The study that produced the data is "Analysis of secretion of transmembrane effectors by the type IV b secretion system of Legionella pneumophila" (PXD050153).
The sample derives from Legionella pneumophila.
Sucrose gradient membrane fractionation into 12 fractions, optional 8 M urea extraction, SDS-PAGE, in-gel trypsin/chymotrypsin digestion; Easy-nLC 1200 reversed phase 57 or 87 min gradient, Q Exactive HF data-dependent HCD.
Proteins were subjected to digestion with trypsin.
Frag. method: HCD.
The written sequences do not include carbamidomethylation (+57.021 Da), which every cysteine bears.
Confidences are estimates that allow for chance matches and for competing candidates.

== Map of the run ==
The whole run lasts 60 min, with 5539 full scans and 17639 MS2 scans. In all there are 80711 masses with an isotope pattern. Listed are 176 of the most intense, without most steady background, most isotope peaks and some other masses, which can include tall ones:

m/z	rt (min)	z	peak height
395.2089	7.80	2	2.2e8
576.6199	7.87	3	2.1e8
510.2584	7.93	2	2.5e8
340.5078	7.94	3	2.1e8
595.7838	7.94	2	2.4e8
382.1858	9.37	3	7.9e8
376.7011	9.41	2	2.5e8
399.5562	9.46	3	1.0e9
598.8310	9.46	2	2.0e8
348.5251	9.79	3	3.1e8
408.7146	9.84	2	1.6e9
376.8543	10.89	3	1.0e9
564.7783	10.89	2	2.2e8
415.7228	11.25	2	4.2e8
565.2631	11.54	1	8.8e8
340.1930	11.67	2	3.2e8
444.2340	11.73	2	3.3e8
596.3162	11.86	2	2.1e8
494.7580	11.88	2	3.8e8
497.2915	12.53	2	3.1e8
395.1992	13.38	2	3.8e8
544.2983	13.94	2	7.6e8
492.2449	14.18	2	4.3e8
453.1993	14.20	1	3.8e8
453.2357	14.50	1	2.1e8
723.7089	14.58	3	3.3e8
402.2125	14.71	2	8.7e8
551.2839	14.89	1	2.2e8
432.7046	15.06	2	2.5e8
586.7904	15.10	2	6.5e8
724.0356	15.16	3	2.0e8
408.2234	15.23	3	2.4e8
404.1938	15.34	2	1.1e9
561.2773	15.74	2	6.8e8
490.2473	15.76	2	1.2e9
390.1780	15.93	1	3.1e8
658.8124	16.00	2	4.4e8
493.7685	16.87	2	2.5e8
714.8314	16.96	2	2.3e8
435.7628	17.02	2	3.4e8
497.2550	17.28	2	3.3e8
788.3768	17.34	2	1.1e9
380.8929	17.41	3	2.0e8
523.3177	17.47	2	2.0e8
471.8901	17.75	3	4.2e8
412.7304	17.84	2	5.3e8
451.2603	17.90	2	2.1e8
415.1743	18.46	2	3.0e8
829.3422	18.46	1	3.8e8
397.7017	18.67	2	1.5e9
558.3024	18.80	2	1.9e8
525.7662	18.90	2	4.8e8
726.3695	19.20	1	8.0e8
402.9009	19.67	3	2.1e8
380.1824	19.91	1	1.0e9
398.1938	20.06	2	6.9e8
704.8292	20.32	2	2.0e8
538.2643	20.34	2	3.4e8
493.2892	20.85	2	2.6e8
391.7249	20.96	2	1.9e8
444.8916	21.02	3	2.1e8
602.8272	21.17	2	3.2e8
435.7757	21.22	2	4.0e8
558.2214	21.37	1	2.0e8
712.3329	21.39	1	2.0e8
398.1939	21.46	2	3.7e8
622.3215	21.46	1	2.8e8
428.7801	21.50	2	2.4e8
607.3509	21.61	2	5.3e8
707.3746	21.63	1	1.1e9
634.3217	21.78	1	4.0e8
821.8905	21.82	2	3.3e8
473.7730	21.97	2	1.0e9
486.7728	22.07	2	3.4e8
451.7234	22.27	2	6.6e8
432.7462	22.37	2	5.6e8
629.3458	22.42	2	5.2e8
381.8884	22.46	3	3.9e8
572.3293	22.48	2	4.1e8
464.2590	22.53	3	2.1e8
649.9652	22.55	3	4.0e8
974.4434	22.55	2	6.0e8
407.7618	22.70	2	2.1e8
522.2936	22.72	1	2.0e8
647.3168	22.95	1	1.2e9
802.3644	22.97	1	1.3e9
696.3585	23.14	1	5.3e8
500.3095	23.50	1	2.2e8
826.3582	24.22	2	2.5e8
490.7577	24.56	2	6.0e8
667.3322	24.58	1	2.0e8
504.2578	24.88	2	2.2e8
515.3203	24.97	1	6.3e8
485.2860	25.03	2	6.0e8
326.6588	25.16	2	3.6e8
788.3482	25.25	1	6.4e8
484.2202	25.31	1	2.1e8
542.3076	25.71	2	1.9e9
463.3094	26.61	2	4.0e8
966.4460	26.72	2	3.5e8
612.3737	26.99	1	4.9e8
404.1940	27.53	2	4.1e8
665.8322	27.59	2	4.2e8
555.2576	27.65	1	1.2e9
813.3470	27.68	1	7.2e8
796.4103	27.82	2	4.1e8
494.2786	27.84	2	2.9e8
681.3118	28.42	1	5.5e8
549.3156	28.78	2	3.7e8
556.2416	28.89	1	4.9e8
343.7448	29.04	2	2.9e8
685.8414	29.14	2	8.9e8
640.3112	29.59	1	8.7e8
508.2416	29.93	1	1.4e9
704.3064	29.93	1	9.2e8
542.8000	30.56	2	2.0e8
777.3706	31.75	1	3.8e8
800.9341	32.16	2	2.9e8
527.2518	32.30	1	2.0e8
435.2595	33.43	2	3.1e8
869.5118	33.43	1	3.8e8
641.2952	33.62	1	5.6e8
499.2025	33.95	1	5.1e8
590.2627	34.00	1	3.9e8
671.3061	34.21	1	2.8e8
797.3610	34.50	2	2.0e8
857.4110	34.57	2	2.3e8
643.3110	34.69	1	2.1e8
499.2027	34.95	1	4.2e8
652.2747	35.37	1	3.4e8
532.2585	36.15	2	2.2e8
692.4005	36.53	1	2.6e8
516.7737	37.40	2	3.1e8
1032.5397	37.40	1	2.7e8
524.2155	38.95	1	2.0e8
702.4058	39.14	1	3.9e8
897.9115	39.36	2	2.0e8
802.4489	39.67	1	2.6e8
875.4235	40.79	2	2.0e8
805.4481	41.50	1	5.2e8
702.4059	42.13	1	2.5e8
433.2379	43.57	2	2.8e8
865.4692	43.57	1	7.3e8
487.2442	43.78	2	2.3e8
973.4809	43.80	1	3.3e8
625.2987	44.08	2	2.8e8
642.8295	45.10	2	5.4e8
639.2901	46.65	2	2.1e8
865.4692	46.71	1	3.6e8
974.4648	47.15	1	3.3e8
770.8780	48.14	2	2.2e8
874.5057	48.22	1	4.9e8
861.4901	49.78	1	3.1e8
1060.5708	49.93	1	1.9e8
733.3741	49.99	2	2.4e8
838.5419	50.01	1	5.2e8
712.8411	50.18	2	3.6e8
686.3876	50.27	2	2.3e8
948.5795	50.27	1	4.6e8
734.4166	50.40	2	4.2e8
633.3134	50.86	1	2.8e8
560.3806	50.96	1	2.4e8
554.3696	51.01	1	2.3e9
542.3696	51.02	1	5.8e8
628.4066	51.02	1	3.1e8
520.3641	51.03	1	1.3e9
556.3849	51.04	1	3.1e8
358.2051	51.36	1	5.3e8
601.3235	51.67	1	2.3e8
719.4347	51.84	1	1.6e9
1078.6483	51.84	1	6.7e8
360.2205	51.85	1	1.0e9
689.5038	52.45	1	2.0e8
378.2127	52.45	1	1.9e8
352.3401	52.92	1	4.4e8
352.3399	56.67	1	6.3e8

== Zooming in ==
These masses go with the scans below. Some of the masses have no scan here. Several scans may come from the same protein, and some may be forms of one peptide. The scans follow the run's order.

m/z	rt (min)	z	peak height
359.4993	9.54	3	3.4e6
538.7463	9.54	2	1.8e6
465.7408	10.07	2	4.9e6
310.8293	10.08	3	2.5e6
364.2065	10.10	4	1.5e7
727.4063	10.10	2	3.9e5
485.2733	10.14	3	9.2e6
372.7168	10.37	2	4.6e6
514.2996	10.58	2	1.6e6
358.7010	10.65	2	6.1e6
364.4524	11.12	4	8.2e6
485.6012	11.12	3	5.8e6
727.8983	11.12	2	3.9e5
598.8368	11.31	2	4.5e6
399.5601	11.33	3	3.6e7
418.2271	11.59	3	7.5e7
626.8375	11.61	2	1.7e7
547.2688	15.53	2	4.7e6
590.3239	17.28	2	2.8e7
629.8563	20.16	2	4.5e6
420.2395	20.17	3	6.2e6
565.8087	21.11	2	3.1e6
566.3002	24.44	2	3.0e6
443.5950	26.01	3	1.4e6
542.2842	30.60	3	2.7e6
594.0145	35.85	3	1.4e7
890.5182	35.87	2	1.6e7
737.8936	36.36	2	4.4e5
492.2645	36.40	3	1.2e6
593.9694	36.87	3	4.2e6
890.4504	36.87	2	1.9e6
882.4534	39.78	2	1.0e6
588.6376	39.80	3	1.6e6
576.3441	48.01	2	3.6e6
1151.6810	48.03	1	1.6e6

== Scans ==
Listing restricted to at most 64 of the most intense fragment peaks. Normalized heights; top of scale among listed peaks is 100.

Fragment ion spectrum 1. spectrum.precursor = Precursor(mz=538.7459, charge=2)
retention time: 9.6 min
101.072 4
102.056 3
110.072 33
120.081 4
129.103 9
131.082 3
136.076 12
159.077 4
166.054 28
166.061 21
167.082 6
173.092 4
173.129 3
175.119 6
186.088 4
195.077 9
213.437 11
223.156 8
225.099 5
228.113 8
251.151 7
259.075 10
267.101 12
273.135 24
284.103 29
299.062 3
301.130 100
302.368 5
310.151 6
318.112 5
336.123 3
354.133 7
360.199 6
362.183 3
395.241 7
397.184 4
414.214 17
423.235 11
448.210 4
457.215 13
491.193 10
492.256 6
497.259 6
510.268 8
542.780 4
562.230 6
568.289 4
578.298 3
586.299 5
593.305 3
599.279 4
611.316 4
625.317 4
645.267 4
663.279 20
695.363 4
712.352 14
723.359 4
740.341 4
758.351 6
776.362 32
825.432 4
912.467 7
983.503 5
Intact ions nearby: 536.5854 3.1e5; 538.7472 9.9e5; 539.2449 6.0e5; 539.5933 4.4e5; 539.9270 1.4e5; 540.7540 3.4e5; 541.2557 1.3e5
Matched peaks: 166.054: y1 +M(+15.99); 267.101: y2 +T; 354.133: y3 +S; 491.193: y4 +H; 562.230: y5 +A; 663.279: y6 +T; 776.362: y7 +I; 457.215: y8²⁺ +H; 301.130: b2 +YH; 414.214: b3 +I; 586.299: b5 +TA; 723.359: b6 +H; 362.183: b6²⁺; 102.056: y1-CH4SO; 336.123: y3-H2O; 599.279: y6-CH4SO; 645.267: y6-H2O; 758.351: y7-H2O; 448.210: y8-H2O²⁺; 568.289: b5-H2O; 273.135: a2; 695.363: a6; 173.092: int TA; 223.156: int HI-CO; 225.099: int HS; 251.151: int HI; 310.151: int TAH; 397.184: int TAHS; 423.235: int HITA; 110.072: imm. H; 136.076: imm. Y
Peptide candidates:
#1 YHITAHSTM(+15.99) [99%]
From: Thioesterase domain-containing protein (O6C86_03805, A0AAN2UY02)

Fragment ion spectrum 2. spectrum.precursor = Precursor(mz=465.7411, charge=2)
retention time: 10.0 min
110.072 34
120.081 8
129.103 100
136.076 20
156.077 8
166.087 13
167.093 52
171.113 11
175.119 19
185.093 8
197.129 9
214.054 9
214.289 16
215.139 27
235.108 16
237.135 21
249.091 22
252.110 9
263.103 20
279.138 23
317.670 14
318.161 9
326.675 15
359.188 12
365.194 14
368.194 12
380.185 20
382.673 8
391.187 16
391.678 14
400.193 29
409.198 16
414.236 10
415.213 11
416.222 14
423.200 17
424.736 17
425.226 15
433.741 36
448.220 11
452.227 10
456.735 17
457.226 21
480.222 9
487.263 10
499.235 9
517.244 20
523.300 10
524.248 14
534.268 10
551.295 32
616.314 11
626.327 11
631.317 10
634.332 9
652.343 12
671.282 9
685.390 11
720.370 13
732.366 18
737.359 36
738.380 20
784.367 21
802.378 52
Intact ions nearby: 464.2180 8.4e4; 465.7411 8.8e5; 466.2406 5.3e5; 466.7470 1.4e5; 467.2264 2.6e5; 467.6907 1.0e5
Matched peaks: 279.138: y2 +M(+15.99)L; 380.185: y3 +T; 517.244: y4 +H; 616.314: y5 +V; 802.378: y7 +GE; 414.236: b4; 551.295: b5 +H; 652.343: b6 +T; 326.675: b6²⁺; 400.193: b7²⁺ +M(+15.99); 215.139: y2-CH4SO; 499.235: y4-H2O; 738.380: y7-CH4SO; 784.367: y7-H2O; 534.268: b5-NH3; 634.332: b6-H2O; 317.670: b6-H2O²⁺; 318.161: b6-NH3²⁺; 391.187: b7-H2O²⁺; 391.678: b7-NH3²⁺; 523.300: a5; 433.741: parent-CH4SO²⁺; 456.735: parent-H2O²⁺; 457.226: parent-NH3²⁺; 423.200: int GEVH; 110.072: imm. H
Peptide candidates:
#1 KGEVHTM(+15.99)L [99%]
From: Thioesterase domain-containing protein (O6C86_03805, A0AAN2UY02)

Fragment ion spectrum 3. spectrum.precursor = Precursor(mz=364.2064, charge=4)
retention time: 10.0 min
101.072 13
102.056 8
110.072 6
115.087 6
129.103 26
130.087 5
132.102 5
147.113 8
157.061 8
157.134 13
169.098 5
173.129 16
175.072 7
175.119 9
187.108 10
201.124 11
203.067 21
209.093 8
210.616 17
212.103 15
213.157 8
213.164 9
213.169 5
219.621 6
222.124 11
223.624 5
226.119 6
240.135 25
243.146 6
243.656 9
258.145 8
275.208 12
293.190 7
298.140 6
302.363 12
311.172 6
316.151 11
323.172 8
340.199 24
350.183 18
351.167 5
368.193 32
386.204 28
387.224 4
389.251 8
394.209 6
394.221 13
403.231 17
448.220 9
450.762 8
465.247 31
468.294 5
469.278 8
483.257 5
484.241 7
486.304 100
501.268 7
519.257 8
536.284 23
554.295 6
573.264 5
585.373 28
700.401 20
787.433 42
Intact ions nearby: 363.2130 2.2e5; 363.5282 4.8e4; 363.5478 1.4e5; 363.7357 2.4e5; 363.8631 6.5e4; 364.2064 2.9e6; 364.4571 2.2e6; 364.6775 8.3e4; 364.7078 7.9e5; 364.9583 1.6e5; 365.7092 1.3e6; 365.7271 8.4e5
Matched peaks: 147.113: y1 +K; 275.208: y2 +K; 389.251: y3 +N; 486.304: y4 +P; 243.656: y4²⁺; 585.373: y5 +V; 293.190: y5²⁺; 700.401: y6 +D; 787.433: y7 +S; 394.221: y7²⁺; 450.762: y8²⁺ +I; 258.145: b2 +EK; 386.204: b3 +Q; 483.257: b4 +P; 554.295: b5 +A; 129.103: y1-H2O; 130.087: y1-NH3; 468.294: y4-H2O; 469.278: y4-NH3; 240.135: b2-H2O; 368.193: b3-H2O; 465.247: b4-H2O; 536.284: b5-H2O; 102.056: a1; 169.098: int PA; 173.129: int IS-CO; 175.072: int SD-CO; 201.124: int IS; 203.067: int SD; 212.103: int PN; 226.119: int QP; 243.146: int NK; 298.140: int ISD-H2O; 311.172: int VPN; 316.151: int ISD; 340.199: int PNK; 484.241: int PAISD; 101.072: imm. Q
Peptide candidates:
#1 EKQPAISDVPNKK [99%]
From: Thioesterase domain-containing protein (O6C86_03805, A0AAN2UY02)

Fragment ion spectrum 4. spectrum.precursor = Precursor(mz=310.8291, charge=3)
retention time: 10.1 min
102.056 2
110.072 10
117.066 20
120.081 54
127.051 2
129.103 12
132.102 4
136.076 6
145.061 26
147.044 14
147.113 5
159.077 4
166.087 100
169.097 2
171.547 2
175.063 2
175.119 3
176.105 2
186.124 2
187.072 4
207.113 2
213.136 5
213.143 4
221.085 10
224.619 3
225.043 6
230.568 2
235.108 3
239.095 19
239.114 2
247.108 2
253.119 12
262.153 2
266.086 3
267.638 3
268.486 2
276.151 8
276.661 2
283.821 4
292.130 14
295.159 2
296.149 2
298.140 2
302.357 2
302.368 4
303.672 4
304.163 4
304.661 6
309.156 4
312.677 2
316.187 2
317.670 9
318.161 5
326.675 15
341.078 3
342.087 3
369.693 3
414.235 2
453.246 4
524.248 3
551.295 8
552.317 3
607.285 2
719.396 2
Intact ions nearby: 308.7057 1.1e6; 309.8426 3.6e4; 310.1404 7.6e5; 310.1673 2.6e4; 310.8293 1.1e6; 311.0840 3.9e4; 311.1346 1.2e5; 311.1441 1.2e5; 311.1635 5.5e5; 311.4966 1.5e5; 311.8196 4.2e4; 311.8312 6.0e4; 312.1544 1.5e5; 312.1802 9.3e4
Same neutral mass as scan 2, in a different charge state and at about the same time. Recurring here: scan 2's b4, b5 and b6²⁺.
Matched peaks: 132.102: y1 +L; 186.124: b2 +KG; 414.235: b4 +EV; 551.295: b5 +H; 276.151: b5²⁺; 326.675: b6²⁺ +T; 316.187: y3-CH4SO; 453.246: y4-CH4SO; 552.317: y5-CH4SO; 169.097: b2-NH3; 298.140: b3-NH3; 267.638: b5-NH3²⁺; 317.670: b6-H2O²⁺; 318.161: b6-NH3²⁺; 102.056: imm. E; 110.072: imm. H
Peptide candidates:
#1 KGEVHTM(+15.99)L [70%]
#2 none of these [30%]
From: Thioesterase domain-containing protein (O6C86_03805, A0AAN2UY02), if the peptide is right

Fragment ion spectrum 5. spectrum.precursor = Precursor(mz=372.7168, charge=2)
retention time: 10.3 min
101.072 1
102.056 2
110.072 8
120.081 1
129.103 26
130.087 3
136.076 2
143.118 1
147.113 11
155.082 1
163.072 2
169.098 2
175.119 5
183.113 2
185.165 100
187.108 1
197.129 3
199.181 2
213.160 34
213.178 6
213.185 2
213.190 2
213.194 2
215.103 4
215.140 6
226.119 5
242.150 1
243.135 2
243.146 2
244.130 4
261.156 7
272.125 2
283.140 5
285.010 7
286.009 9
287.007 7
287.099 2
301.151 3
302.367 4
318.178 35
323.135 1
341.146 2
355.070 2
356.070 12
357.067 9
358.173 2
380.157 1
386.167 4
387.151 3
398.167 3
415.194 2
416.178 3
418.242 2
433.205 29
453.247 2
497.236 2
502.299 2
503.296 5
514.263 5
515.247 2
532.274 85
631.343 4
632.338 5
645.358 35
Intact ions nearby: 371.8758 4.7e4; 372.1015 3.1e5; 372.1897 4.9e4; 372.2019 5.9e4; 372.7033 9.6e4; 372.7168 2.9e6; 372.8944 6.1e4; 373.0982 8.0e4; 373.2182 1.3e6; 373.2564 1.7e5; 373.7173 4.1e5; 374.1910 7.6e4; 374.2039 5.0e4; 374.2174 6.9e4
Matched peaks: 147.113: y1 +K; 261.156: y2 +N; 318.178: y3 +G; 433.205: y4 +D; 532.274: y5 +V; 645.358: y6 +L; 213.160: b2 +VL; 129.103: y1-H2O; 130.087: y1-NH3; 243.146: y2-H2O; 244.130: y2-NH3; 301.151: y3-NH3; 415.194: y4-H2O; 416.178: y4-NH3; 514.263: y5-H2O; 515.247: y5-NH3; 185.165: a2; 187.108: int VD-CO; 215.103: int VD; 272.125: int VDG; 287.099: int DGN; 386.167: int VDGN
Peptide candidates:
#1 VLVDGNK [99%]
From: Thioesterase domain-containing protein (O6C86_03805, A0AAN2UY02)

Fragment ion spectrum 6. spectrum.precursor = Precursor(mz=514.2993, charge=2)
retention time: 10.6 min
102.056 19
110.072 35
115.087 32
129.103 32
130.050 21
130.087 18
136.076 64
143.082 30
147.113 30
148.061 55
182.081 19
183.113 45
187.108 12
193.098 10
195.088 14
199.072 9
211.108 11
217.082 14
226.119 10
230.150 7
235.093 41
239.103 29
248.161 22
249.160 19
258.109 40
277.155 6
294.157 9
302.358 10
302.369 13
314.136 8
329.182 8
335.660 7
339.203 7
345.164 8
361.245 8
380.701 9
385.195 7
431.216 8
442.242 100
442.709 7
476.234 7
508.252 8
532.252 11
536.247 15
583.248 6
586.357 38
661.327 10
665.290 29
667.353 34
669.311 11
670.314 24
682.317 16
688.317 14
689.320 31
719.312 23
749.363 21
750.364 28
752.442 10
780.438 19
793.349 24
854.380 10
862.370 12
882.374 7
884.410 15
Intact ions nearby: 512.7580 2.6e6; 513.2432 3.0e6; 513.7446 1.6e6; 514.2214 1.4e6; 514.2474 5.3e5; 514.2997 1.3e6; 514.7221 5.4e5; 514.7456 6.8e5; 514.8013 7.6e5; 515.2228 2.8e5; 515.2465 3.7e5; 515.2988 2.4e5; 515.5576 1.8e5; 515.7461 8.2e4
Matched peaks: 147.113: y1 +K; 248.161: y2 +T; 361.245: y3 +L; 586.357: y5 +PQ; 442.242: b4; 667.353: b6 +PQ; 780.438: b7 +L; 129.103: y1-H2O; 130.087: y1-NH3; 230.150: y2-H2O; 752.442: a7; 339.203: int PQL
Peptide candidates:
#1 RAVDPQLTK [98%]
From: Thioesterase domain-containing protein (O6C86_03805, A0AAN2UY02)

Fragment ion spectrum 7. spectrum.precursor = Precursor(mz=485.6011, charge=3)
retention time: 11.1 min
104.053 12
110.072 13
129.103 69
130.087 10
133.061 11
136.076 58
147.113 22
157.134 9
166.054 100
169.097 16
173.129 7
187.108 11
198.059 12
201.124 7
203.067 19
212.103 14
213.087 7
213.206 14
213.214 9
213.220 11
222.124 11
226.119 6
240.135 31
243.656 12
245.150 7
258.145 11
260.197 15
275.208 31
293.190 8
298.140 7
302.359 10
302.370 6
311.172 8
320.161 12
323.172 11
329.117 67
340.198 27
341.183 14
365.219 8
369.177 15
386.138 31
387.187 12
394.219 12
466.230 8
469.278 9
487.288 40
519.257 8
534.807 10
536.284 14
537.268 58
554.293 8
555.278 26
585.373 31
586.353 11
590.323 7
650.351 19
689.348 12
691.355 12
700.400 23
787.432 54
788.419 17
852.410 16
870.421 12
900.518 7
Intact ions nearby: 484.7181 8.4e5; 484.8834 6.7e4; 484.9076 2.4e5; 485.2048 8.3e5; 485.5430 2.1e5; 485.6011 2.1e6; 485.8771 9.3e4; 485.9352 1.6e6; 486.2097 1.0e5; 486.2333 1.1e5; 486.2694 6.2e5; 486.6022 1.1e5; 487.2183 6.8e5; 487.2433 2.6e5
Compared with scan 3, the neutral mass is about 0.98 Da heavier. Recurring here: scan 3's y1, y2, y4²⁺, y5, y5²⁺, y6, y7 and y7²⁺. Shifted by that mass: scan 3's b3 to 387.187, b5 to 555.278.
Matched peaks: 147.113: y1 +K; 275.208: y2 +K; 243.656: y4²⁺ +PN; 585.373: y5 +V; 293.190: y5²⁺; 700.400: y6 +D; 787.432: y7 +S; 394.219: y7²⁺; 900.518: y8 +I; 534.807: y10²⁺ +PA; 258.145: b2 +EK; 387.187: b3 +Q(+0.98); 555.278: b5 +PA; 870.421: b8 +ISD; 129.103: y1-H2O; 130.087: y1-NH3; 469.278: y4-NH3; 590.323: y11-H2O²⁺; 240.135: b2-H2O; 369.177: b3-H2O; 466.230: b4-H2O; 537.268: b5-H2O; 650.351: b6-H2O; 852.410: b8-H2O; 298.140: int Q(+0.98)PA; 311.172: int VPN; 340.198: int PNK
Peptide candidates:
#1 EKQ(+0.98)PAISDVPNKK [99%]
From: Thioesterase domain-containing protein (O6C86_03805, A0AAN2UY02)

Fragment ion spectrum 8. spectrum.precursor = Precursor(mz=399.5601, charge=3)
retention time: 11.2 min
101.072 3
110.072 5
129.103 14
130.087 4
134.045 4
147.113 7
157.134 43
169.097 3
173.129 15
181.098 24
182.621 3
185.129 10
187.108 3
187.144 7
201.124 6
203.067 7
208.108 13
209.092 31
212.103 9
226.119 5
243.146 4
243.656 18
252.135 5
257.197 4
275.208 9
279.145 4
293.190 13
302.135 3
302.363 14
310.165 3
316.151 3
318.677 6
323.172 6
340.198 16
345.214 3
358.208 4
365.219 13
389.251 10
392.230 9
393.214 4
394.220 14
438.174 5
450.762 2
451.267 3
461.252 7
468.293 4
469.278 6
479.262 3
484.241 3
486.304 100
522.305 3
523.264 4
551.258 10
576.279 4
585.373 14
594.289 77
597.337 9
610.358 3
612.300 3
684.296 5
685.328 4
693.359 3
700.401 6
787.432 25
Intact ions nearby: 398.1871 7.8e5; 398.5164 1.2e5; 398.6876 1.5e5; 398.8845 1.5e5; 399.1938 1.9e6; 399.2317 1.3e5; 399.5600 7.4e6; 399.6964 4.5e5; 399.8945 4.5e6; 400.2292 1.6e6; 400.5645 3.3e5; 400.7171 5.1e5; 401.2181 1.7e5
Relative to scan 3, this peptide measures about 257.14 Da lighter. Shared peaks include that scan's y4, y4²⁺, y5, y5²⁺, y6, y7, y7²⁺ and y8²⁺. Moved by the same mass: that scan's b4 to 226.119 (b2 here).
Matched peaks: 147.113: y1 +K; 275.208: y2 +K; 389.251: y3 +N; 486.304: y4 +P; 243.656: y4²⁺; 585.373: y5 +V; 293.190: y5²⁺; 700.401: y6 +D; 787.432: y7 +S; 394.220: y7²⁺; 450.762: y8²⁺ +I; 226.119: b2 +QP; 612.300: b6; 129.103: y1-H2O; 130.087: y1-NH3; 257.197: y2-H2O; 468.293: y4-H2O; 469.278: y4-NH3; 208.108: b2-H2O; 209.092: b2-NH3; 279.145: b3-H2O; 392.230: b4-H2O; 393.214: b4-NH3; 479.262: b5-H2O; 594.289: b6-H2O; 693.359: b7-H2O; 101.072: a1; 157.134: int AI-CO; 169.097: int PA; 173.129: int IS-CO; 185.129: int AI; 201.124: int IS; 203.067: int SD; 212.103: int PN; 243.146: int NK; 302.135: int SDV; 316.151: int ISD; 340.198: int PNK; 484.241: int PAISD; 451.267: y8²⁺ iso1
Peptide candidates:
#1 QPAISDVPNKK [99%]
From: Thioesterase domain-containing protein (O6C86_03805, A0AAN2UY02)

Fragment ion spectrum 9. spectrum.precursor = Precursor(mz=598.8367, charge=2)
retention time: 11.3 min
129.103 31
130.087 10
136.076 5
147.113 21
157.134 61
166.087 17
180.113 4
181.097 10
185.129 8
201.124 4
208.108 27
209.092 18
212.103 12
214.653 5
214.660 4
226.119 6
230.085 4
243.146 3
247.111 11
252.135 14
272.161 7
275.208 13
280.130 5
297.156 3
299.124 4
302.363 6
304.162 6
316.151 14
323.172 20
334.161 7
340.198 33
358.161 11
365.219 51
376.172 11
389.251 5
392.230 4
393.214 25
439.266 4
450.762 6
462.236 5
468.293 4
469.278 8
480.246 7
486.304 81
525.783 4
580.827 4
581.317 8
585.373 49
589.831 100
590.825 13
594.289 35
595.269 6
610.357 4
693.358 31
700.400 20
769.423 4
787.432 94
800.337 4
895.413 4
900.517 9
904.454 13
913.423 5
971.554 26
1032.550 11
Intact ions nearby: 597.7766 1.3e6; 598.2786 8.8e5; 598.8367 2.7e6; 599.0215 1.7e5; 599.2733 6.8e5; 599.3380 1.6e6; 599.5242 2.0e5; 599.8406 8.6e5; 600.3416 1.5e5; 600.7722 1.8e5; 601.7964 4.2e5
Same neutral mass as scan 8, at another charge and at about the same time. Shared peaks include scan 8's y1, y2, y3, y4, y5, y6, y7 and y8²⁺.
Matched peaks: 147.113: y1 +K; 275.208: y2 +K; 389.251: y3 +N; 486.304: y4 +P; 585.373: y5 +V; 700.400: y6 +D; 787.432: y7 +S; 900.517: y8 +I; 450.762: y8²⁺; 971.554: y9 +A; 226.119: b2 +QP; 297.156: b3 +A; 525.783: b10²⁺; 129.103: y1-H2O; 130.087: y1-NH3; 468.293: y4-H2O; 469.278: y4-NH3; 769.423: y7-H2O; 208.108: b2-H2O; 209.092: b2-NH3; 280.130: b3-NH3; 392.230: b4-H2O; 393.214: b4-NH3; 480.246: b5-NH3; 594.289: b6-H2O; 595.269: b6-NH3; 693.358: b7-H2O; 904.454: b9-H2O; 1032.550: b10-H2O; 589.831: parent-H2O²⁺; 157.134: int AI-CO; 185.129: int AI; 201.124: int IS; 212.103: int PN; 243.146: int NK; 272.161: int AIS; 316.151: int ISD; 340.198: int PNK; 439.266: int VPNK
Peptide candidates:
#1 QPAISDVPNKK [99%]
From: Thioesterase domain-containing protein (O6C86_03805, A0AAN2UY02)

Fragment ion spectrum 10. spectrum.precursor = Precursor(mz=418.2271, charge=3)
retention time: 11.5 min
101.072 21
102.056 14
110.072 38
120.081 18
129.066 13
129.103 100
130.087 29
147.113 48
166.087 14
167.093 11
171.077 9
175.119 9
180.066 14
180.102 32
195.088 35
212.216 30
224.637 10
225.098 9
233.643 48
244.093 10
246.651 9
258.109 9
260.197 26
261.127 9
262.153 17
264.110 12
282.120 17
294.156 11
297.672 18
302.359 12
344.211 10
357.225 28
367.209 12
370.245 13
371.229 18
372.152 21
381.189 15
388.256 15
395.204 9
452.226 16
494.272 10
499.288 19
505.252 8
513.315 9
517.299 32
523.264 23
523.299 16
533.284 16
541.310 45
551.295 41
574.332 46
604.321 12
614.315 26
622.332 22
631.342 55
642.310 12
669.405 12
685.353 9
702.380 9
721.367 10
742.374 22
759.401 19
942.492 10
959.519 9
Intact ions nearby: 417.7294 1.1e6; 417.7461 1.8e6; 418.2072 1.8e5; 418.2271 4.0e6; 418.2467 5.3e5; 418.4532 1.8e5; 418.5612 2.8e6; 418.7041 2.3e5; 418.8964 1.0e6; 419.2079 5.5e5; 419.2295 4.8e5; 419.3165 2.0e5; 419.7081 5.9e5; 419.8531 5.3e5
Matched peaks: 147.113: y1 +K; 260.197: y2 +I; 388.256: y3 +Q; 517.299: y4 +E; 631.342: y5 +N; 702.380: y6 +A; 759.401: y7 +G; 959.519: y9 +SL; 294.156: b3 +VGH; 381.189: b4 +S; 494.272: b5 +L; 551.295: b6 +G; 622.332: b7 +A; 130.087: y1-NH3; 370.245: y3-H2O; 371.229: y3-NH3; 499.288: y4-H2O; 614.315: y5-NH3; 685.353: y6-NH3; 742.374: y7-NH3; 942.492: y9-NH3; 533.284: b6-H2O; 604.321: b7-H2O; 129.103: a2; 523.299: a6; 129.066: int GA; 167.093: int GH-CO; 195.088: int GH; 225.098: int HS; 244.093: int NE; 258.109: int EQ; 264.110: int GHS-H2O; 282.120: int GHS; 372.152: int NEQ; 395.204: int GHSL; 101.072: imm. Q; 102.056: imm. E; 110.072: imm. H
Peptide candidates:
#1 VGHSLGANEQIK [99%]
From: Thioesterase domain-containing protein (O6C86_03805, A0AAN2UY02)

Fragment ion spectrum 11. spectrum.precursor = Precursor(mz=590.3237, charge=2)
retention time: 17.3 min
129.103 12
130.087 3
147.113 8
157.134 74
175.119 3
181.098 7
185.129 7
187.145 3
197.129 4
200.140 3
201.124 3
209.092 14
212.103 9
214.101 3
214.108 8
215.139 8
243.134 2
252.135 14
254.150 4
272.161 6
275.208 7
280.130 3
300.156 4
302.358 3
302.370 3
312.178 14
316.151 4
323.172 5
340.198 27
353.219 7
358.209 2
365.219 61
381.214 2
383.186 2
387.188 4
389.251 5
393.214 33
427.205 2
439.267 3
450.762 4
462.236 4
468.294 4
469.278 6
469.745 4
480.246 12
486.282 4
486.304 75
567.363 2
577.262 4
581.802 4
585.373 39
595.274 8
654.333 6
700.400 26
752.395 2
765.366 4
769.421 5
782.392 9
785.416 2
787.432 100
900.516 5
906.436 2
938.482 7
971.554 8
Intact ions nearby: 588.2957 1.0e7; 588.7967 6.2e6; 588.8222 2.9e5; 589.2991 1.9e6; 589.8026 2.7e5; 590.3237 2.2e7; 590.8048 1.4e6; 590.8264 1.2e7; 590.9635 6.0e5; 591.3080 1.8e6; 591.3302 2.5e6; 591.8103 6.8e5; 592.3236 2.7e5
Against scan 8, this peptide measures about 17.03 Da lighter. Recurring here: that scan's y1, y2, y3, y4, y5, y6, y7 and y8²⁺. Moved by the same mass: scan 8's b2 to 209.092, b6 to 595.274.
Matched peaks: 147.113: y1 +K; 275.208: y2 +K; 389.251: y3 +N; 486.304: y4 +P; 585.373: y5 +V; 700.400: y6 +D; 787.432: y7 +S; 900.516: y8 +I; 450.762: y8²⁺; 971.554: y9 +A; 486.282: y9²⁺; 209.092: b2 +(-17.03)-QP; 280.130: b3 +A; 393.214: b4 +I; 480.246: b5 +S; 595.274: b6 +D; 129.103: y1-H2O; 130.087: y1-NH3; 468.294: y4-H2O; 469.278: y4-NH3; 769.421: y7-H2O; 462.236: b5-H2O; 577.262: b6-H2O; 181.098: a2; 252.135: a3; 365.219: a4; 157.134: int AI-CO; 185.129: int AI; 197.129: int VP; 201.124: int IS; 212.103: int PN; 254.150: int AIS-H2O; 272.161: int AIS; 316.151: int ISD; 340.198: int PNK; 387.188: int AISD; 439.267: int VPNK
Peptide candidates:
#1 (-17.03)-QPAISDVPNKK [99%]
From: Thioesterase domain-containing protein (O6C86_03805, A0AAN2UY02)

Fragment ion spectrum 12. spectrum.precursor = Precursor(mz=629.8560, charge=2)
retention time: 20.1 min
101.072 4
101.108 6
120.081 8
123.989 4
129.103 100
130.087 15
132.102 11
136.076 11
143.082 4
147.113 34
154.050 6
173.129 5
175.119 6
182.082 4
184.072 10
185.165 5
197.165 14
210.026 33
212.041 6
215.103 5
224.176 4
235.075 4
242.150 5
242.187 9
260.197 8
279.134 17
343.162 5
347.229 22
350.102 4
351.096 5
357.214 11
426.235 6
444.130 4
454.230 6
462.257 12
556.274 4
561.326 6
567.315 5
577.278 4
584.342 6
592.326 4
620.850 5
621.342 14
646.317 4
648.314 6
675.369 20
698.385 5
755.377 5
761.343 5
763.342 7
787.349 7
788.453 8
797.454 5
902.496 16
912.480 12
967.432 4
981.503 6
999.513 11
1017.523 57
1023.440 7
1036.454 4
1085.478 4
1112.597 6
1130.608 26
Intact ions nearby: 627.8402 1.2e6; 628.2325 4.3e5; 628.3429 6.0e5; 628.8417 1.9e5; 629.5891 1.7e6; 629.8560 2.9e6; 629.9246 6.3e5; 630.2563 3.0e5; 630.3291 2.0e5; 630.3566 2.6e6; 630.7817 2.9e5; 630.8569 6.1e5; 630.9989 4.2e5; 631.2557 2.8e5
Matched peaks: 147.113: y1 +K; 260.197: y2 +I; 347.229: y3 +S; 462.257: y4 +D; 561.326: y5 +V; 675.369: y6 +N; 788.453: y7 +I; 902.496: y8 +N; 1017.523: y9 +D; 1130.608: y10 +I; 242.187: b2 +KI; 357.214: b3 +D; 584.342: b5 +NI; 698.385: b6 +N; 797.454: b7 +V; 912.480: b8 +D; 999.513: b9 +S; 1112.597: b10 +I; 129.103: y1-H2O; 130.087: y1-NH3; 224.176: b2-H2O; 454.230: b4-NH3; 567.315: b5-NH3; 981.503: b9-H2O; 101.108: a1; 620.850: parent-H2O²⁺; 621.342: parent-NH3²⁺; 215.103: int VD; 343.162: int IDN
Peptide candidates:
#1 KIDNINVDSIK [99%]
From: Thioesterase domain-containing protein (O6C86_03805, A0AAN2UY02)

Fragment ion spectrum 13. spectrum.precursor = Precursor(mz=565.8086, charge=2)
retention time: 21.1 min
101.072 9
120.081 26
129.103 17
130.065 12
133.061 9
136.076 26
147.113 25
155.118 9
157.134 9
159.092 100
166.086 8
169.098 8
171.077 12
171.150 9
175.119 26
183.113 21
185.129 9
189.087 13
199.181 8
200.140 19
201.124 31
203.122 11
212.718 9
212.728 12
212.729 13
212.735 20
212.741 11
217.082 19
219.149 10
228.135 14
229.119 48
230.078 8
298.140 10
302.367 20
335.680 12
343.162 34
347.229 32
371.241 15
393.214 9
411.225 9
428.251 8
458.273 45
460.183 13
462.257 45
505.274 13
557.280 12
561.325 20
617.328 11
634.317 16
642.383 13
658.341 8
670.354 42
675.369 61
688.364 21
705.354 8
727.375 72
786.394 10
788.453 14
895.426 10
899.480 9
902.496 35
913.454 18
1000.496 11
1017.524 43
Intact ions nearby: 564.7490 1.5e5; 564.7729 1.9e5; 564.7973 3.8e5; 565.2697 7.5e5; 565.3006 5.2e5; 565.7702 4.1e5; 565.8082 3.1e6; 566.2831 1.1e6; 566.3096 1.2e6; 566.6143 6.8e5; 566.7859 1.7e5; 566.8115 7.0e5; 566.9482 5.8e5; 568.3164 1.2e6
Relative to scan 12, this peptide measures about 128.09 Da lighter. Recurring here: that scan's y1, y3, y4, y5, y6, y7, y8 and y9. Shifted by that mass: that scan's b3 to 229.119 (b2 here).
Matched peaks: 147.113: y1 +K; 347.229: y3 +SI; 462.257: y4 +D; 561.325: y5 +V; 675.369: y6 +N; 788.453: y7 +I; 902.496: y8 +N; 1017.524: y9 +D; 229.119: b2 +ID; 343.162: b3 +N; 129.103: y1-H2O; 658.341: y6-NH3; 1000.496: y9-NH3; 201.124: a2
Peptide candidates:
#1 IDNINVDSIK [99%]
From: Thioesterase domain-containing protein (O6C86_03805, A0AAN2UY02)

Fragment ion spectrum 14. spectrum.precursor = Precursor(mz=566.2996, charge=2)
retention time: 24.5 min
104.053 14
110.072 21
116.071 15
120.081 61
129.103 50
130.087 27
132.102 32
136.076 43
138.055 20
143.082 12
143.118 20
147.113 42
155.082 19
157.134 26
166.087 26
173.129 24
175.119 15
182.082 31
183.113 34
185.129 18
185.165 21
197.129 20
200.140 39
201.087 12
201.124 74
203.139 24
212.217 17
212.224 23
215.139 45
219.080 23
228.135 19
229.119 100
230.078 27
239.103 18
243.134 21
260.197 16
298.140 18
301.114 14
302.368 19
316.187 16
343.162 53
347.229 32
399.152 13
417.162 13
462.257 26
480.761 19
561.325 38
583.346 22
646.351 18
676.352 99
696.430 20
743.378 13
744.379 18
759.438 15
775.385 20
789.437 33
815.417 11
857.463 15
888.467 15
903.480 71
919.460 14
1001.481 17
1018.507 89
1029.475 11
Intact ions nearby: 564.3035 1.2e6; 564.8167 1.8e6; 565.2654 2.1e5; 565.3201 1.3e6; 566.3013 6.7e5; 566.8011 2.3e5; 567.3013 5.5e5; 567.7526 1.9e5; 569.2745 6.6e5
Compared with scan 13, this peptide measures about 0.98 Da heavier. Shared peaks include that scan's b2, b3, y1, y3, y4 and y5. Shifted by that mass: scan 13's y6 to 676.352, y7 to 789.437, y8 to 903.480, y9 to 1018.507.
Matched peaks: 147.113: y1 +K; 260.197: y2 +I; 347.229: y3 +S; 462.257: y4 +D; 561.325: y5 +V; 676.352: y6 +N(+0.98); 789.437: y7 +I; 903.480: y8 +N; 1018.507: y9 +D; 229.119: b2 +ID; 343.162: b3 +N; 129.103: y1-H2O; 130.087: y1-NH3; 1001.481: y9-NH3; 201.124: a2; 417.162: int N(+0.98)VDS
Peptide candidates:
#1 IDNIN(+0.98)VDSIK [99%]
From: Thioesterase domain-containing protein (O6C86_03805, A0AAN2UY02)

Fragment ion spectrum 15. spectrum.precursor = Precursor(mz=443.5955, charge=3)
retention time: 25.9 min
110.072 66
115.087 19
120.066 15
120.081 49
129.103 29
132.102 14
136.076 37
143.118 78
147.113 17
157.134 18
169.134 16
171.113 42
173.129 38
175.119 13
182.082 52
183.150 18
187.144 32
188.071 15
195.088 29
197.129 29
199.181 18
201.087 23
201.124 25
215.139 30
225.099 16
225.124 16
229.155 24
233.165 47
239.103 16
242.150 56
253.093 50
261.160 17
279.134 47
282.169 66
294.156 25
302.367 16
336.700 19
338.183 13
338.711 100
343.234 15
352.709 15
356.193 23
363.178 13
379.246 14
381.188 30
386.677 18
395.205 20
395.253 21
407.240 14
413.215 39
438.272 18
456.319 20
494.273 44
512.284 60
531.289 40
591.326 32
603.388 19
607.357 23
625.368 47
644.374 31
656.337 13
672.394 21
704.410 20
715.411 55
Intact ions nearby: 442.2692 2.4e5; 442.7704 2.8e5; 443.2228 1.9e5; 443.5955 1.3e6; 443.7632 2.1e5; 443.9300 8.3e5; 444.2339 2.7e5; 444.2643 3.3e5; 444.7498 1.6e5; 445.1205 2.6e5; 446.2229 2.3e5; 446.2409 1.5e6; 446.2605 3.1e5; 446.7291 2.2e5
Matched peaks: 132.102: y1 +L; 356.193: y3 +HS; 413.215: y4 +G; 512.284: y5 +V; 625.368: y6 +L; 253.093: b2 +DH; 381.188: b3 +K; 591.326: b5 +PI; 704.410: b6 +I; 352.709: b6²⁺; 201.124: y2-H2O; 338.183: y3-H2O; 395.205: y4-H2O; 494.273: y5-H2O; 607.357: y6-H2O; 363.178: b3-H2O; 225.099: a2; 294.156: int VGH; 407.240: int LVGH; 110.072: imm. H
Peptide candidates:
#1 DHKPIILVGHSL [99%]
From: Thioesterase domain-containing protein (O6C86_03805, A0AAN2UY02)

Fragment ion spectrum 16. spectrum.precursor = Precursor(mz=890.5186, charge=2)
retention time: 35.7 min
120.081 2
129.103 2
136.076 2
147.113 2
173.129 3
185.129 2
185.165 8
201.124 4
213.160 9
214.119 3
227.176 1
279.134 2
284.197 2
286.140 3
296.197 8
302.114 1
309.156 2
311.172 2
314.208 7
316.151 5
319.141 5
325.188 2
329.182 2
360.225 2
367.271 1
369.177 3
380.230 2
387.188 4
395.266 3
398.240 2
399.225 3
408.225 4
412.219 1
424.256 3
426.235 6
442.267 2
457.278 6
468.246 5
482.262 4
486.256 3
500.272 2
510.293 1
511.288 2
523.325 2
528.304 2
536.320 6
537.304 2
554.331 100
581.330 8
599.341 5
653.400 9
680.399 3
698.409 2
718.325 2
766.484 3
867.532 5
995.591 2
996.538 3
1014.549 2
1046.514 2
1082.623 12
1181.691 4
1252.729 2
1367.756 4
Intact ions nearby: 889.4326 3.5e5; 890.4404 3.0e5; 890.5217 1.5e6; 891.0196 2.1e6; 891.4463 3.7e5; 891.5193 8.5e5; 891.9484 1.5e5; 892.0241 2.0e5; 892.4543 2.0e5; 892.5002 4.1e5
Matched peaks: 147.113: y1 +K; 360.225: y3 +NV; 457.278: y4 +P; 554.331: y5 +P; 653.400: y6 +V; 766.484: y7 +I; 867.532: y8 +T; 995.591: y9 +Q; 1082.623: y10 +S; 1181.691: y11 +V; 1252.729: y12 +A; 1367.756: y13 +D; 213.160: b2 +LV; 314.208: b3 +T; 528.304: b5 +VD; 599.341: b6 +A; 698.409: b7 +V; 1014.549: b10 +SQT; 129.103: y1-H2O; 537.304: y5-NH3; 296.197: b3-H2O; 395.266: b4-H2O; 510.293: b5-H2O; 581.330: b6-H2O; 680.399: b7-H2O; 996.538: b10-H2O; 185.165: a2; 173.129: int VT-CO; 201.124: int VT; 214.119: int NV; 286.140: int VDA; 309.156: int PPN; 311.172: int PNV; 316.151: int TVD; 387.188: int TVDA; 408.225: int VPPN; 442.267: int QTIV
Peptide candidates:
#1 LVTVDAVSQTIVPPNVK [99%]
From: Thioesterase domain-containing protein (O6C86_03805, A0AAN2UY02)

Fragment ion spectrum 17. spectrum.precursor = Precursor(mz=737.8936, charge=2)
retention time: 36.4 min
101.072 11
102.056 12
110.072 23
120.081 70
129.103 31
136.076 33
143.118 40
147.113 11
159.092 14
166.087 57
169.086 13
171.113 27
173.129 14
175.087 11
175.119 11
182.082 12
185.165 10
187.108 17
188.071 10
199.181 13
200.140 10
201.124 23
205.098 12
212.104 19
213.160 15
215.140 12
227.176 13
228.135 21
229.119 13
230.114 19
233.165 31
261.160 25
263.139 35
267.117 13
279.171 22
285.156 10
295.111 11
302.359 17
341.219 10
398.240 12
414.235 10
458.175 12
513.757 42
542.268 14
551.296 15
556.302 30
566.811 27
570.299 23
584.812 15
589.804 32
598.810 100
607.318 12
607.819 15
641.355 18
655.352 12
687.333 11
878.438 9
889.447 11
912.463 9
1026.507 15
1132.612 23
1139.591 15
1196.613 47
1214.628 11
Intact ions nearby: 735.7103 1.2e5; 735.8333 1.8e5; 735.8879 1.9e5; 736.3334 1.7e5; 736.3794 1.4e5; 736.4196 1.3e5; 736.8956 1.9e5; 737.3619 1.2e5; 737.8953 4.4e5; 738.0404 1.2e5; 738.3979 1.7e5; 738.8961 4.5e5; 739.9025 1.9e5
Matched peaks: 166.087: y1 +F; 279.171: y2 +I; 414.235: b4; 551.296: b5 +H; 912.463: b8 +TM(+15.99)L; 1026.507: b10 +GG; 513.757: b10²⁺; 1139.591: b11 +L; 570.299: b11²⁺; 1196.613: b12 +G; 598.810: b12²⁺; 655.352: b13²⁺ +I; 261.160: y2-H2O; 1132.612: b12-CH4SO; 589.804: b12-H2O²⁺; 228.135: int LGG; 285.156: int GGLG; 341.219: int LGGL; 102.056: imm. E; 110.072: imm. H; 120.081: imm. F
Peptide candidates:
#1 KGEVHTM(+15.99)LGGLGIF [99%]
From: Thioesterase domain-containing protein (O6C86_03805, A0AAN2UY02)

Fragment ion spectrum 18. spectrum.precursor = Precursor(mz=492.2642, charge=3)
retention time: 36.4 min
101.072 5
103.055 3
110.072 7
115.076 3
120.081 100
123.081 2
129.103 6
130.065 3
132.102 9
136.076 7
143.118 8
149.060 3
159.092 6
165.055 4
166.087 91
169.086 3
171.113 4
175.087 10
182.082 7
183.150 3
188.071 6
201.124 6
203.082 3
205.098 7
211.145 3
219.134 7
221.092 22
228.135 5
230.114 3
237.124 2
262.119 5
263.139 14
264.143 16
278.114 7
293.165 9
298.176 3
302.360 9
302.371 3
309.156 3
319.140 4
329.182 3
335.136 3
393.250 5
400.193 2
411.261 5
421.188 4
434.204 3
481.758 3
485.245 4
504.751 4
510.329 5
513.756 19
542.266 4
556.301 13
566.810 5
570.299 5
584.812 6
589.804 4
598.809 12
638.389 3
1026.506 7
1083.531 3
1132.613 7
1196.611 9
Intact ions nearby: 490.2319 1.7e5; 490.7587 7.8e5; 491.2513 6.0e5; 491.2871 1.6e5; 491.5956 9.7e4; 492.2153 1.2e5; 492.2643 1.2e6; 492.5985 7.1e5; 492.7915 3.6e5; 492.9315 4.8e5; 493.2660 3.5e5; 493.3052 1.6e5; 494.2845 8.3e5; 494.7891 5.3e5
The same neutral mass as scan 17, at another charge and at about the same time. Shared peaks include that scan's b10, b10²⁺, b11²⁺, b12, b12²⁺ and y1.
Matched peaks: 166.087: y1 +F; 400.193: b7²⁺; 485.245: b9²⁺ +LG; 1026.506: b10 +G; 513.756: b10²⁺; 570.299: b11²⁺ +L; 1196.611: b12 +G; 598.809: b12²⁺; 504.751: b10-H2O²⁺; 1132.613: b12-CH4SO; 589.804: b12-H2O²⁺; 143.118: int LG-CO; 171.113: int LG; 228.135: int LGG; 110.072: imm. H; 120.081: imm. F
Peptide candidates:
#1 KGEVHTM(+15.99)LGGLGIF [75%]
#2 none of these [25%]
From: Thioesterase domain-containing protein (O6C86_03805, A0AAN2UY02), if the peptide is right

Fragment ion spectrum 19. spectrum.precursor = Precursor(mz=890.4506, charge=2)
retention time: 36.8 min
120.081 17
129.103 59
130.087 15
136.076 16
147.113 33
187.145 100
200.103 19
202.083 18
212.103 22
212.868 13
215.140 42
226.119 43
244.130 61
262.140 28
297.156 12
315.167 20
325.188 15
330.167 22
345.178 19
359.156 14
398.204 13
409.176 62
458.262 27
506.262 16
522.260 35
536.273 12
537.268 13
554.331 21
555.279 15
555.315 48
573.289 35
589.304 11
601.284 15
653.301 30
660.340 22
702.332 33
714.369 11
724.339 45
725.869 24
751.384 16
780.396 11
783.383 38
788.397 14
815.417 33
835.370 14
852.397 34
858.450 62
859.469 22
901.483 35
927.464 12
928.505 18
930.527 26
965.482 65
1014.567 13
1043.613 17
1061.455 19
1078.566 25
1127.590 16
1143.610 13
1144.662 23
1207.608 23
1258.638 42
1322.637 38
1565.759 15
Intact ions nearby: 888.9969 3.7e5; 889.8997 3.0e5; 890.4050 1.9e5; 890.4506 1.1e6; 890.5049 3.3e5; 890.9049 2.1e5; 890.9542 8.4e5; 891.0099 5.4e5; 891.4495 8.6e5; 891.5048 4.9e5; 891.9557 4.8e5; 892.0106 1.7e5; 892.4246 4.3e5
Matched peaks: 147.113: y1 +K; 262.140: y2 +D; 409.176: y3 +M(+15.99); 522.260: y4 +I; 653.301: y5 +M; 724.339: y6 +A; 852.397: y7 +Q; 965.482: y8 +L; 1078.566: y9 +I; 1207.608: y10 +E; 1322.637: y11 +D; 725.869: y12²⁺ +K; 1565.759: y13 +D; 783.383: y13²⁺; 215.140: b2 +TI; 330.167: b3 +D; 458.262: b4 +K; 573.289: b5 +D; 702.332: b6 +E; 815.417: b7 +I; 928.505: b8 +L; 1127.590: b10 +QA; 1258.638: b11 +M; 129.103: y1-H2O; 130.087: y1-NH3; 244.130: y2-H2O; 345.178: y3-CH4SO; 589.304: y5-CH4SO; 660.340: y6-CH4SO; 788.397: y7-CH4SO; 835.370: y7-NH3; 901.483: y8-CH4SO; 1014.567: y9-CH4SO; 1143.610: y10-CH4SO; 751.384: y13-CH4SO²⁺; 555.279: b5-H2O; 187.145: a2; 858.450: parent-CH4SO²⁺; 200.103: int QA; 359.156: int DKD
Peptide candidates:
#1 TIDKDEILQAMIM(+15.99)DK [99%]
From: Thioesterase domain-containing protein (O6C86_03805, A0AAN2UY02)

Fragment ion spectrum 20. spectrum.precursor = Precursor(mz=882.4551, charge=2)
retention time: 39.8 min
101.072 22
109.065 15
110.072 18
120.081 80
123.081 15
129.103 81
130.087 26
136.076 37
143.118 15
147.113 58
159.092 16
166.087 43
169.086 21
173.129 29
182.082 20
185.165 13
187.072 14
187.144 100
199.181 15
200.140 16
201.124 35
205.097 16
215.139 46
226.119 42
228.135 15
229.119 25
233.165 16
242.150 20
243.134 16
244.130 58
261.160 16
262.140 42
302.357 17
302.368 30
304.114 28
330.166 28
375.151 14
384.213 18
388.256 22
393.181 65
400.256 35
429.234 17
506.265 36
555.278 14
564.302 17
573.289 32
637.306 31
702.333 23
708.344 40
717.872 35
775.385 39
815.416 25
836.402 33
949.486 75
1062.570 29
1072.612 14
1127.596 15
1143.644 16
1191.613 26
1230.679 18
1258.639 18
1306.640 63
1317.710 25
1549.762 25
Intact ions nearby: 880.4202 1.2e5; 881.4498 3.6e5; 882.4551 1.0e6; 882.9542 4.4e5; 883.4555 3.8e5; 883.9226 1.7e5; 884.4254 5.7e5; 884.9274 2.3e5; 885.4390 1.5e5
Compared with scan 19, the neutral mass is about 15.99 Da lighter. The peaks in common include that scan's b3, b5, b6, b7, b10, b11, y1 and y2. Moved by the same mass: scan 19's y3 to 393.181, y4 to 506.265, y5 to 637.306, y6 to 708.344, y7 to 836.402.
Matched peaks: 147.113: y1 +K; 262.140: y2 +D; 393.181: y3 +M; 506.265: y4 +I; 637.306: y5 +M; 708.344: y6 +A; 836.402: y7 +Q; 949.486: y8 +L; 1062.570: y9 +I; 1191.613: y10 +E; 1306.640: y11 +D; 717.872: y12²⁺ +K; 1549.762: y13 +D; 775.385: y13²⁺; 215.139: b2 +TI; 330.166: b3 +D; 573.289: b5 +KD; 702.333: b6 +E; 815.416: b7 +I; 1127.596: b10 +LQA; 564.302: b10²⁺; 1258.639: b11 +M; 129.103: y1-H2O; 130.087: y1-NH3; 244.130: y2-H2O; 555.278: b5-H2O; 187.144: a2; 201.124: int ID-CO; 229.119: int ID; 242.150: int LQ; 243.134: int EI; 101.072: imm. Q
Peptide candidates:
#1 TIDKDEILQAMIMDK [99%]
From: Thioesterase domain-containing protein (O6C86_03805, A0AAN2UY02)

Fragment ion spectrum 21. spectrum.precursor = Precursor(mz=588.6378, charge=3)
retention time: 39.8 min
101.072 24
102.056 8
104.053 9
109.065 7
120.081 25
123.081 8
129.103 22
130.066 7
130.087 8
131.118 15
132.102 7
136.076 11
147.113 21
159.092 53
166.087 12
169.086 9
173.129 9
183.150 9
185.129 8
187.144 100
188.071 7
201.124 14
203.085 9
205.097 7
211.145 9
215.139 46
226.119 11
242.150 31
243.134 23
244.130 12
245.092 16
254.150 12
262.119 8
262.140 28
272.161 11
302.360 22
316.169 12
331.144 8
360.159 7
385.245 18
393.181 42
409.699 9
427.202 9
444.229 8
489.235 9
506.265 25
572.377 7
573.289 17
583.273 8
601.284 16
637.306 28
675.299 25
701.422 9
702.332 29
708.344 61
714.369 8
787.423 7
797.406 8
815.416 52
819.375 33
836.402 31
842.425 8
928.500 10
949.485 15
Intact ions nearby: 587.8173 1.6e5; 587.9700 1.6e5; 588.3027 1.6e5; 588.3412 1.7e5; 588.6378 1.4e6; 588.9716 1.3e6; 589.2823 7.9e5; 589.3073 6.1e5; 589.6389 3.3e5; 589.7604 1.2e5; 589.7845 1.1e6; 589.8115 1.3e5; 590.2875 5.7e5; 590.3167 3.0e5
Same neutral mass as scan 20, at another charge and at about the same time. Shared peaks include scan 20's y1, y2, y3, y4, y5, y6, y7 and y8.
Matched peaks: 147.113: y1 +K; 262.140: y2 +D; 393.181: y3 +M; 506.265: y4 +I; 637.306: y5 +M; 708.344: y6 +A; 836.402: y7 +Q; 949.485: y8 +L; 215.139: b2 +TI; 573.289: b5 +DKD; 702.332: b6 +E; 815.416: b7 +I; 928.500: b8 +L; 129.103: y1-H2O; 130.087: y1-NH3; 244.130: y2-H2O; 489.235: y4-NH3; 819.375: y7-NH3; 409.699: y7-H2O²⁺; 797.406: b7-H2O; 187.144: a2; 787.423: a7; 203.085: int AM; 242.150: int LQ; 243.134: int EI; 316.169: int AMI; 331.144: int QAM; 360.159: int IMD; 444.229: int LQAM; 101.072: imm. Q; 102.056: imm. E; 104.053: imm. M
Peptide candidates:
#1 TIDKDEILQAMIMDK [99%]
From: Thioesterase domain-containing protein (O6C86_03805, A0AAN2UY02)

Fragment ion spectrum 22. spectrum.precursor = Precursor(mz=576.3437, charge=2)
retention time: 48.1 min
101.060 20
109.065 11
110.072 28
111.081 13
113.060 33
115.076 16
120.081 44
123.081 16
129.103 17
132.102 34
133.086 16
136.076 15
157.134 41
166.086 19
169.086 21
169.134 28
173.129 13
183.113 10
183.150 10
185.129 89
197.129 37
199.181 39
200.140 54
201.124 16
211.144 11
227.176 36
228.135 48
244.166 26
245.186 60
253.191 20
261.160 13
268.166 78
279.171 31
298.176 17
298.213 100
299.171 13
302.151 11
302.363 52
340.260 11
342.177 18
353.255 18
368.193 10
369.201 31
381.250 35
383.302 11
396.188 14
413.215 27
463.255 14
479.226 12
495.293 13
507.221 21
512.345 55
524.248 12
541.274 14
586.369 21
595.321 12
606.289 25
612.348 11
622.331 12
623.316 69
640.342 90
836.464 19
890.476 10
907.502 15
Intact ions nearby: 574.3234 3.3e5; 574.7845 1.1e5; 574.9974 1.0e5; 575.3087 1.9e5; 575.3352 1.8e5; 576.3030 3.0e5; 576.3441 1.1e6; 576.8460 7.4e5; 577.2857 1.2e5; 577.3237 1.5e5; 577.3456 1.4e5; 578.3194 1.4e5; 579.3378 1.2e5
Matched peaks: 132.102: y1 +L; 245.186: y2 +L; 512.345: y5 +PVA; 228.135: b2 +NL; 342.177: b3 +N; 413.215: b4 +A; 541.274: b6 +AG; 640.342: b7 +V; 836.464: b9 +PV; 907.502: b10 +A; 227.176: y2-H2O; 298.213: y3-H2O; 396.188: b4-NH3; 524.248: b6-NH3; 622.331: b7-H2O; 623.316: b7-NH3; 890.476: b10-NH3; 200.140: a2; 612.348: a7; 268.166: int PVA; 299.171: int LNA; 381.250: int PVAL
Peptide candidates:
#1 NLNAAGVPVALL [99%]
From: Thioesterase domain-containing protein (O6C86_03805, A0AAN2UY02)

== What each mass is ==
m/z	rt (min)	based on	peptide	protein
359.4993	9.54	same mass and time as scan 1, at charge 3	YHITAHSTM(+15.99)	Thioesterase domain-containing protein (A0AAN2UY02)
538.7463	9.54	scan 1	YHITAHSTM(+15.99)	Thioesterase domain-containing protein (A0AAN2UY02)
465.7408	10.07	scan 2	KGEVHTM(+15.99)L	Thioesterase domain-containing protein (A0AAN2UY02)
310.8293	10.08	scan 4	KGEVHTM(+15.99)L (uncertain)	Thioesterase domain-containing protein (A0AAN2UY02), if the peptide is right
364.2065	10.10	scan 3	EKQPAISDVPNKK	Thioesterase domain-containing protein (A0AAN2UY02)
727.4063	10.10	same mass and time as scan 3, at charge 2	EKQPAISDVPNKK	Thioesterase domain-containing protein (A0AAN2UY02)
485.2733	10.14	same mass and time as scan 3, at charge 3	EKQPAISDVPNKK	Thioesterase domain-containing protein (A0AAN2UY02)
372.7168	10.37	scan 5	VLVDGNK	Thioesterase domain-containing protein (A0AAN2UY02)
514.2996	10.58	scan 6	RAVDPQLTK	Thioesterase domain-containing protein (A0AAN2UY02)
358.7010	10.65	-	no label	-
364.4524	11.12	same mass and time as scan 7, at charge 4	EKQ(+0.98)PAISDVPNKK	Thioesterase domain-containing protein (A0AAN2UY02)
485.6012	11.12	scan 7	EKQ(+0.98)PAISDVPNKK	Thioesterase domain-containing protein (A0AAN2UY02)
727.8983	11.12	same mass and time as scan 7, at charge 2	EKQ(+0.98)PAISDVPNKK	Thioesterase domain-containing protein (A0AAN2UY02)
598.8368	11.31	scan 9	QPAISDVPNKK	Thioesterase domain-containing protein (A0AAN2UY02)
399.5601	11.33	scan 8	QPAISDVPNKK	Thioesterase domain-containing protein (A0AAN2UY02)
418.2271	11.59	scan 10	VGHSLGANEQIK	Thioesterase domain-containing protein (A0AAN2UY02)
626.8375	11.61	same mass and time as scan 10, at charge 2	VGHSLGANEQIK	Thioesterase domain-containing protein (A0AAN2UY02)
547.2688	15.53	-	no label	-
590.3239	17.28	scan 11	(-17.03)-QPAISDVPNKK	Thioesterase domain-containing protein (A0AAN2UY02)
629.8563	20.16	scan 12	KIDNINVDSIK	Thioesterase domain-containing protein (A0AAN2UY02)
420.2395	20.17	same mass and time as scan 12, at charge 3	KIDNINVDSIK	Thioesterase domain-containing protein (A0AAN2UY02)
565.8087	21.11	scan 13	IDNINVDSIK	Thioesterase domain-containing protein (A0AAN2UY02)
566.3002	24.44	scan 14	IDNIN(+0.98)VDSIK	Thioesterase domain-containing protein (A0AAN2UY02)
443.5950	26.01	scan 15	DHKPIILVGHSL	Thioesterase domain-containing protein (A0AAN2UY02)
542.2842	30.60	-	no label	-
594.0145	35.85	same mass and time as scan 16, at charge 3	LVTVDAVSQTIVPPNVK	Thioesterase domain-containing protein (A0AAN2UY02)
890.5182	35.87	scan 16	LVTVDAVSQTIVPPNVK	Thioesterase domain-containing protein (A0AAN2UY02)
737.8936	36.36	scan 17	KGEVHTM(+15.99)LGGLGIF	Thioesterase domain-containing protein (A0AAN2UY02)
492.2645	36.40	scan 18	KGEVHTM(+15.99)LGGLGIF (uncertain)	Thioesterase domain-containing protein (A0AAN2UY02), if the peptide is right
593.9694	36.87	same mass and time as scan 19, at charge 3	TIDKDEILQAMIM(+15.99)DK	Thioesterase domain-containing protein (A0AAN2UY02)
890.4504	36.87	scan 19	TIDKDEILQAMIM(+15.99)DK	Thioesterase domain-containing protein (A0AAN2UY02)
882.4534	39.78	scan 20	TIDKDEILQAMIMDK	Thioesterase domain-containing protein (A0AAN2UY02)
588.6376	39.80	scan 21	TIDKDEILQAMIMDK	Thioesterase domain-containing protein (A0AAN2UY02)
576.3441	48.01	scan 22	NLNAAGVPVALL	Thioesterase domain-containing protein (A0AAN2UY02)
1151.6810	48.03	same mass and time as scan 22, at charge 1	NLNAAGVPVALL	Thioesterase domain-containing protein (A0AAN2UY02)

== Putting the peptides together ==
- Scans 1, 2, 3, 5, 6, 7, 8, 9, 10, 11, 12, 13, 14, 15, 16, 17, 19, 20, 21 and 22: 14 peptides of Thioesterase domain-containing protein (O6C86_03805, A0AAN2UY02). These scans cover residues 41-53, 63-76, 91-99, 119-137, 141-168, 188-206, 214-228 and 232-238 of its 241 residues. Scans 4 and 18 may belong here too.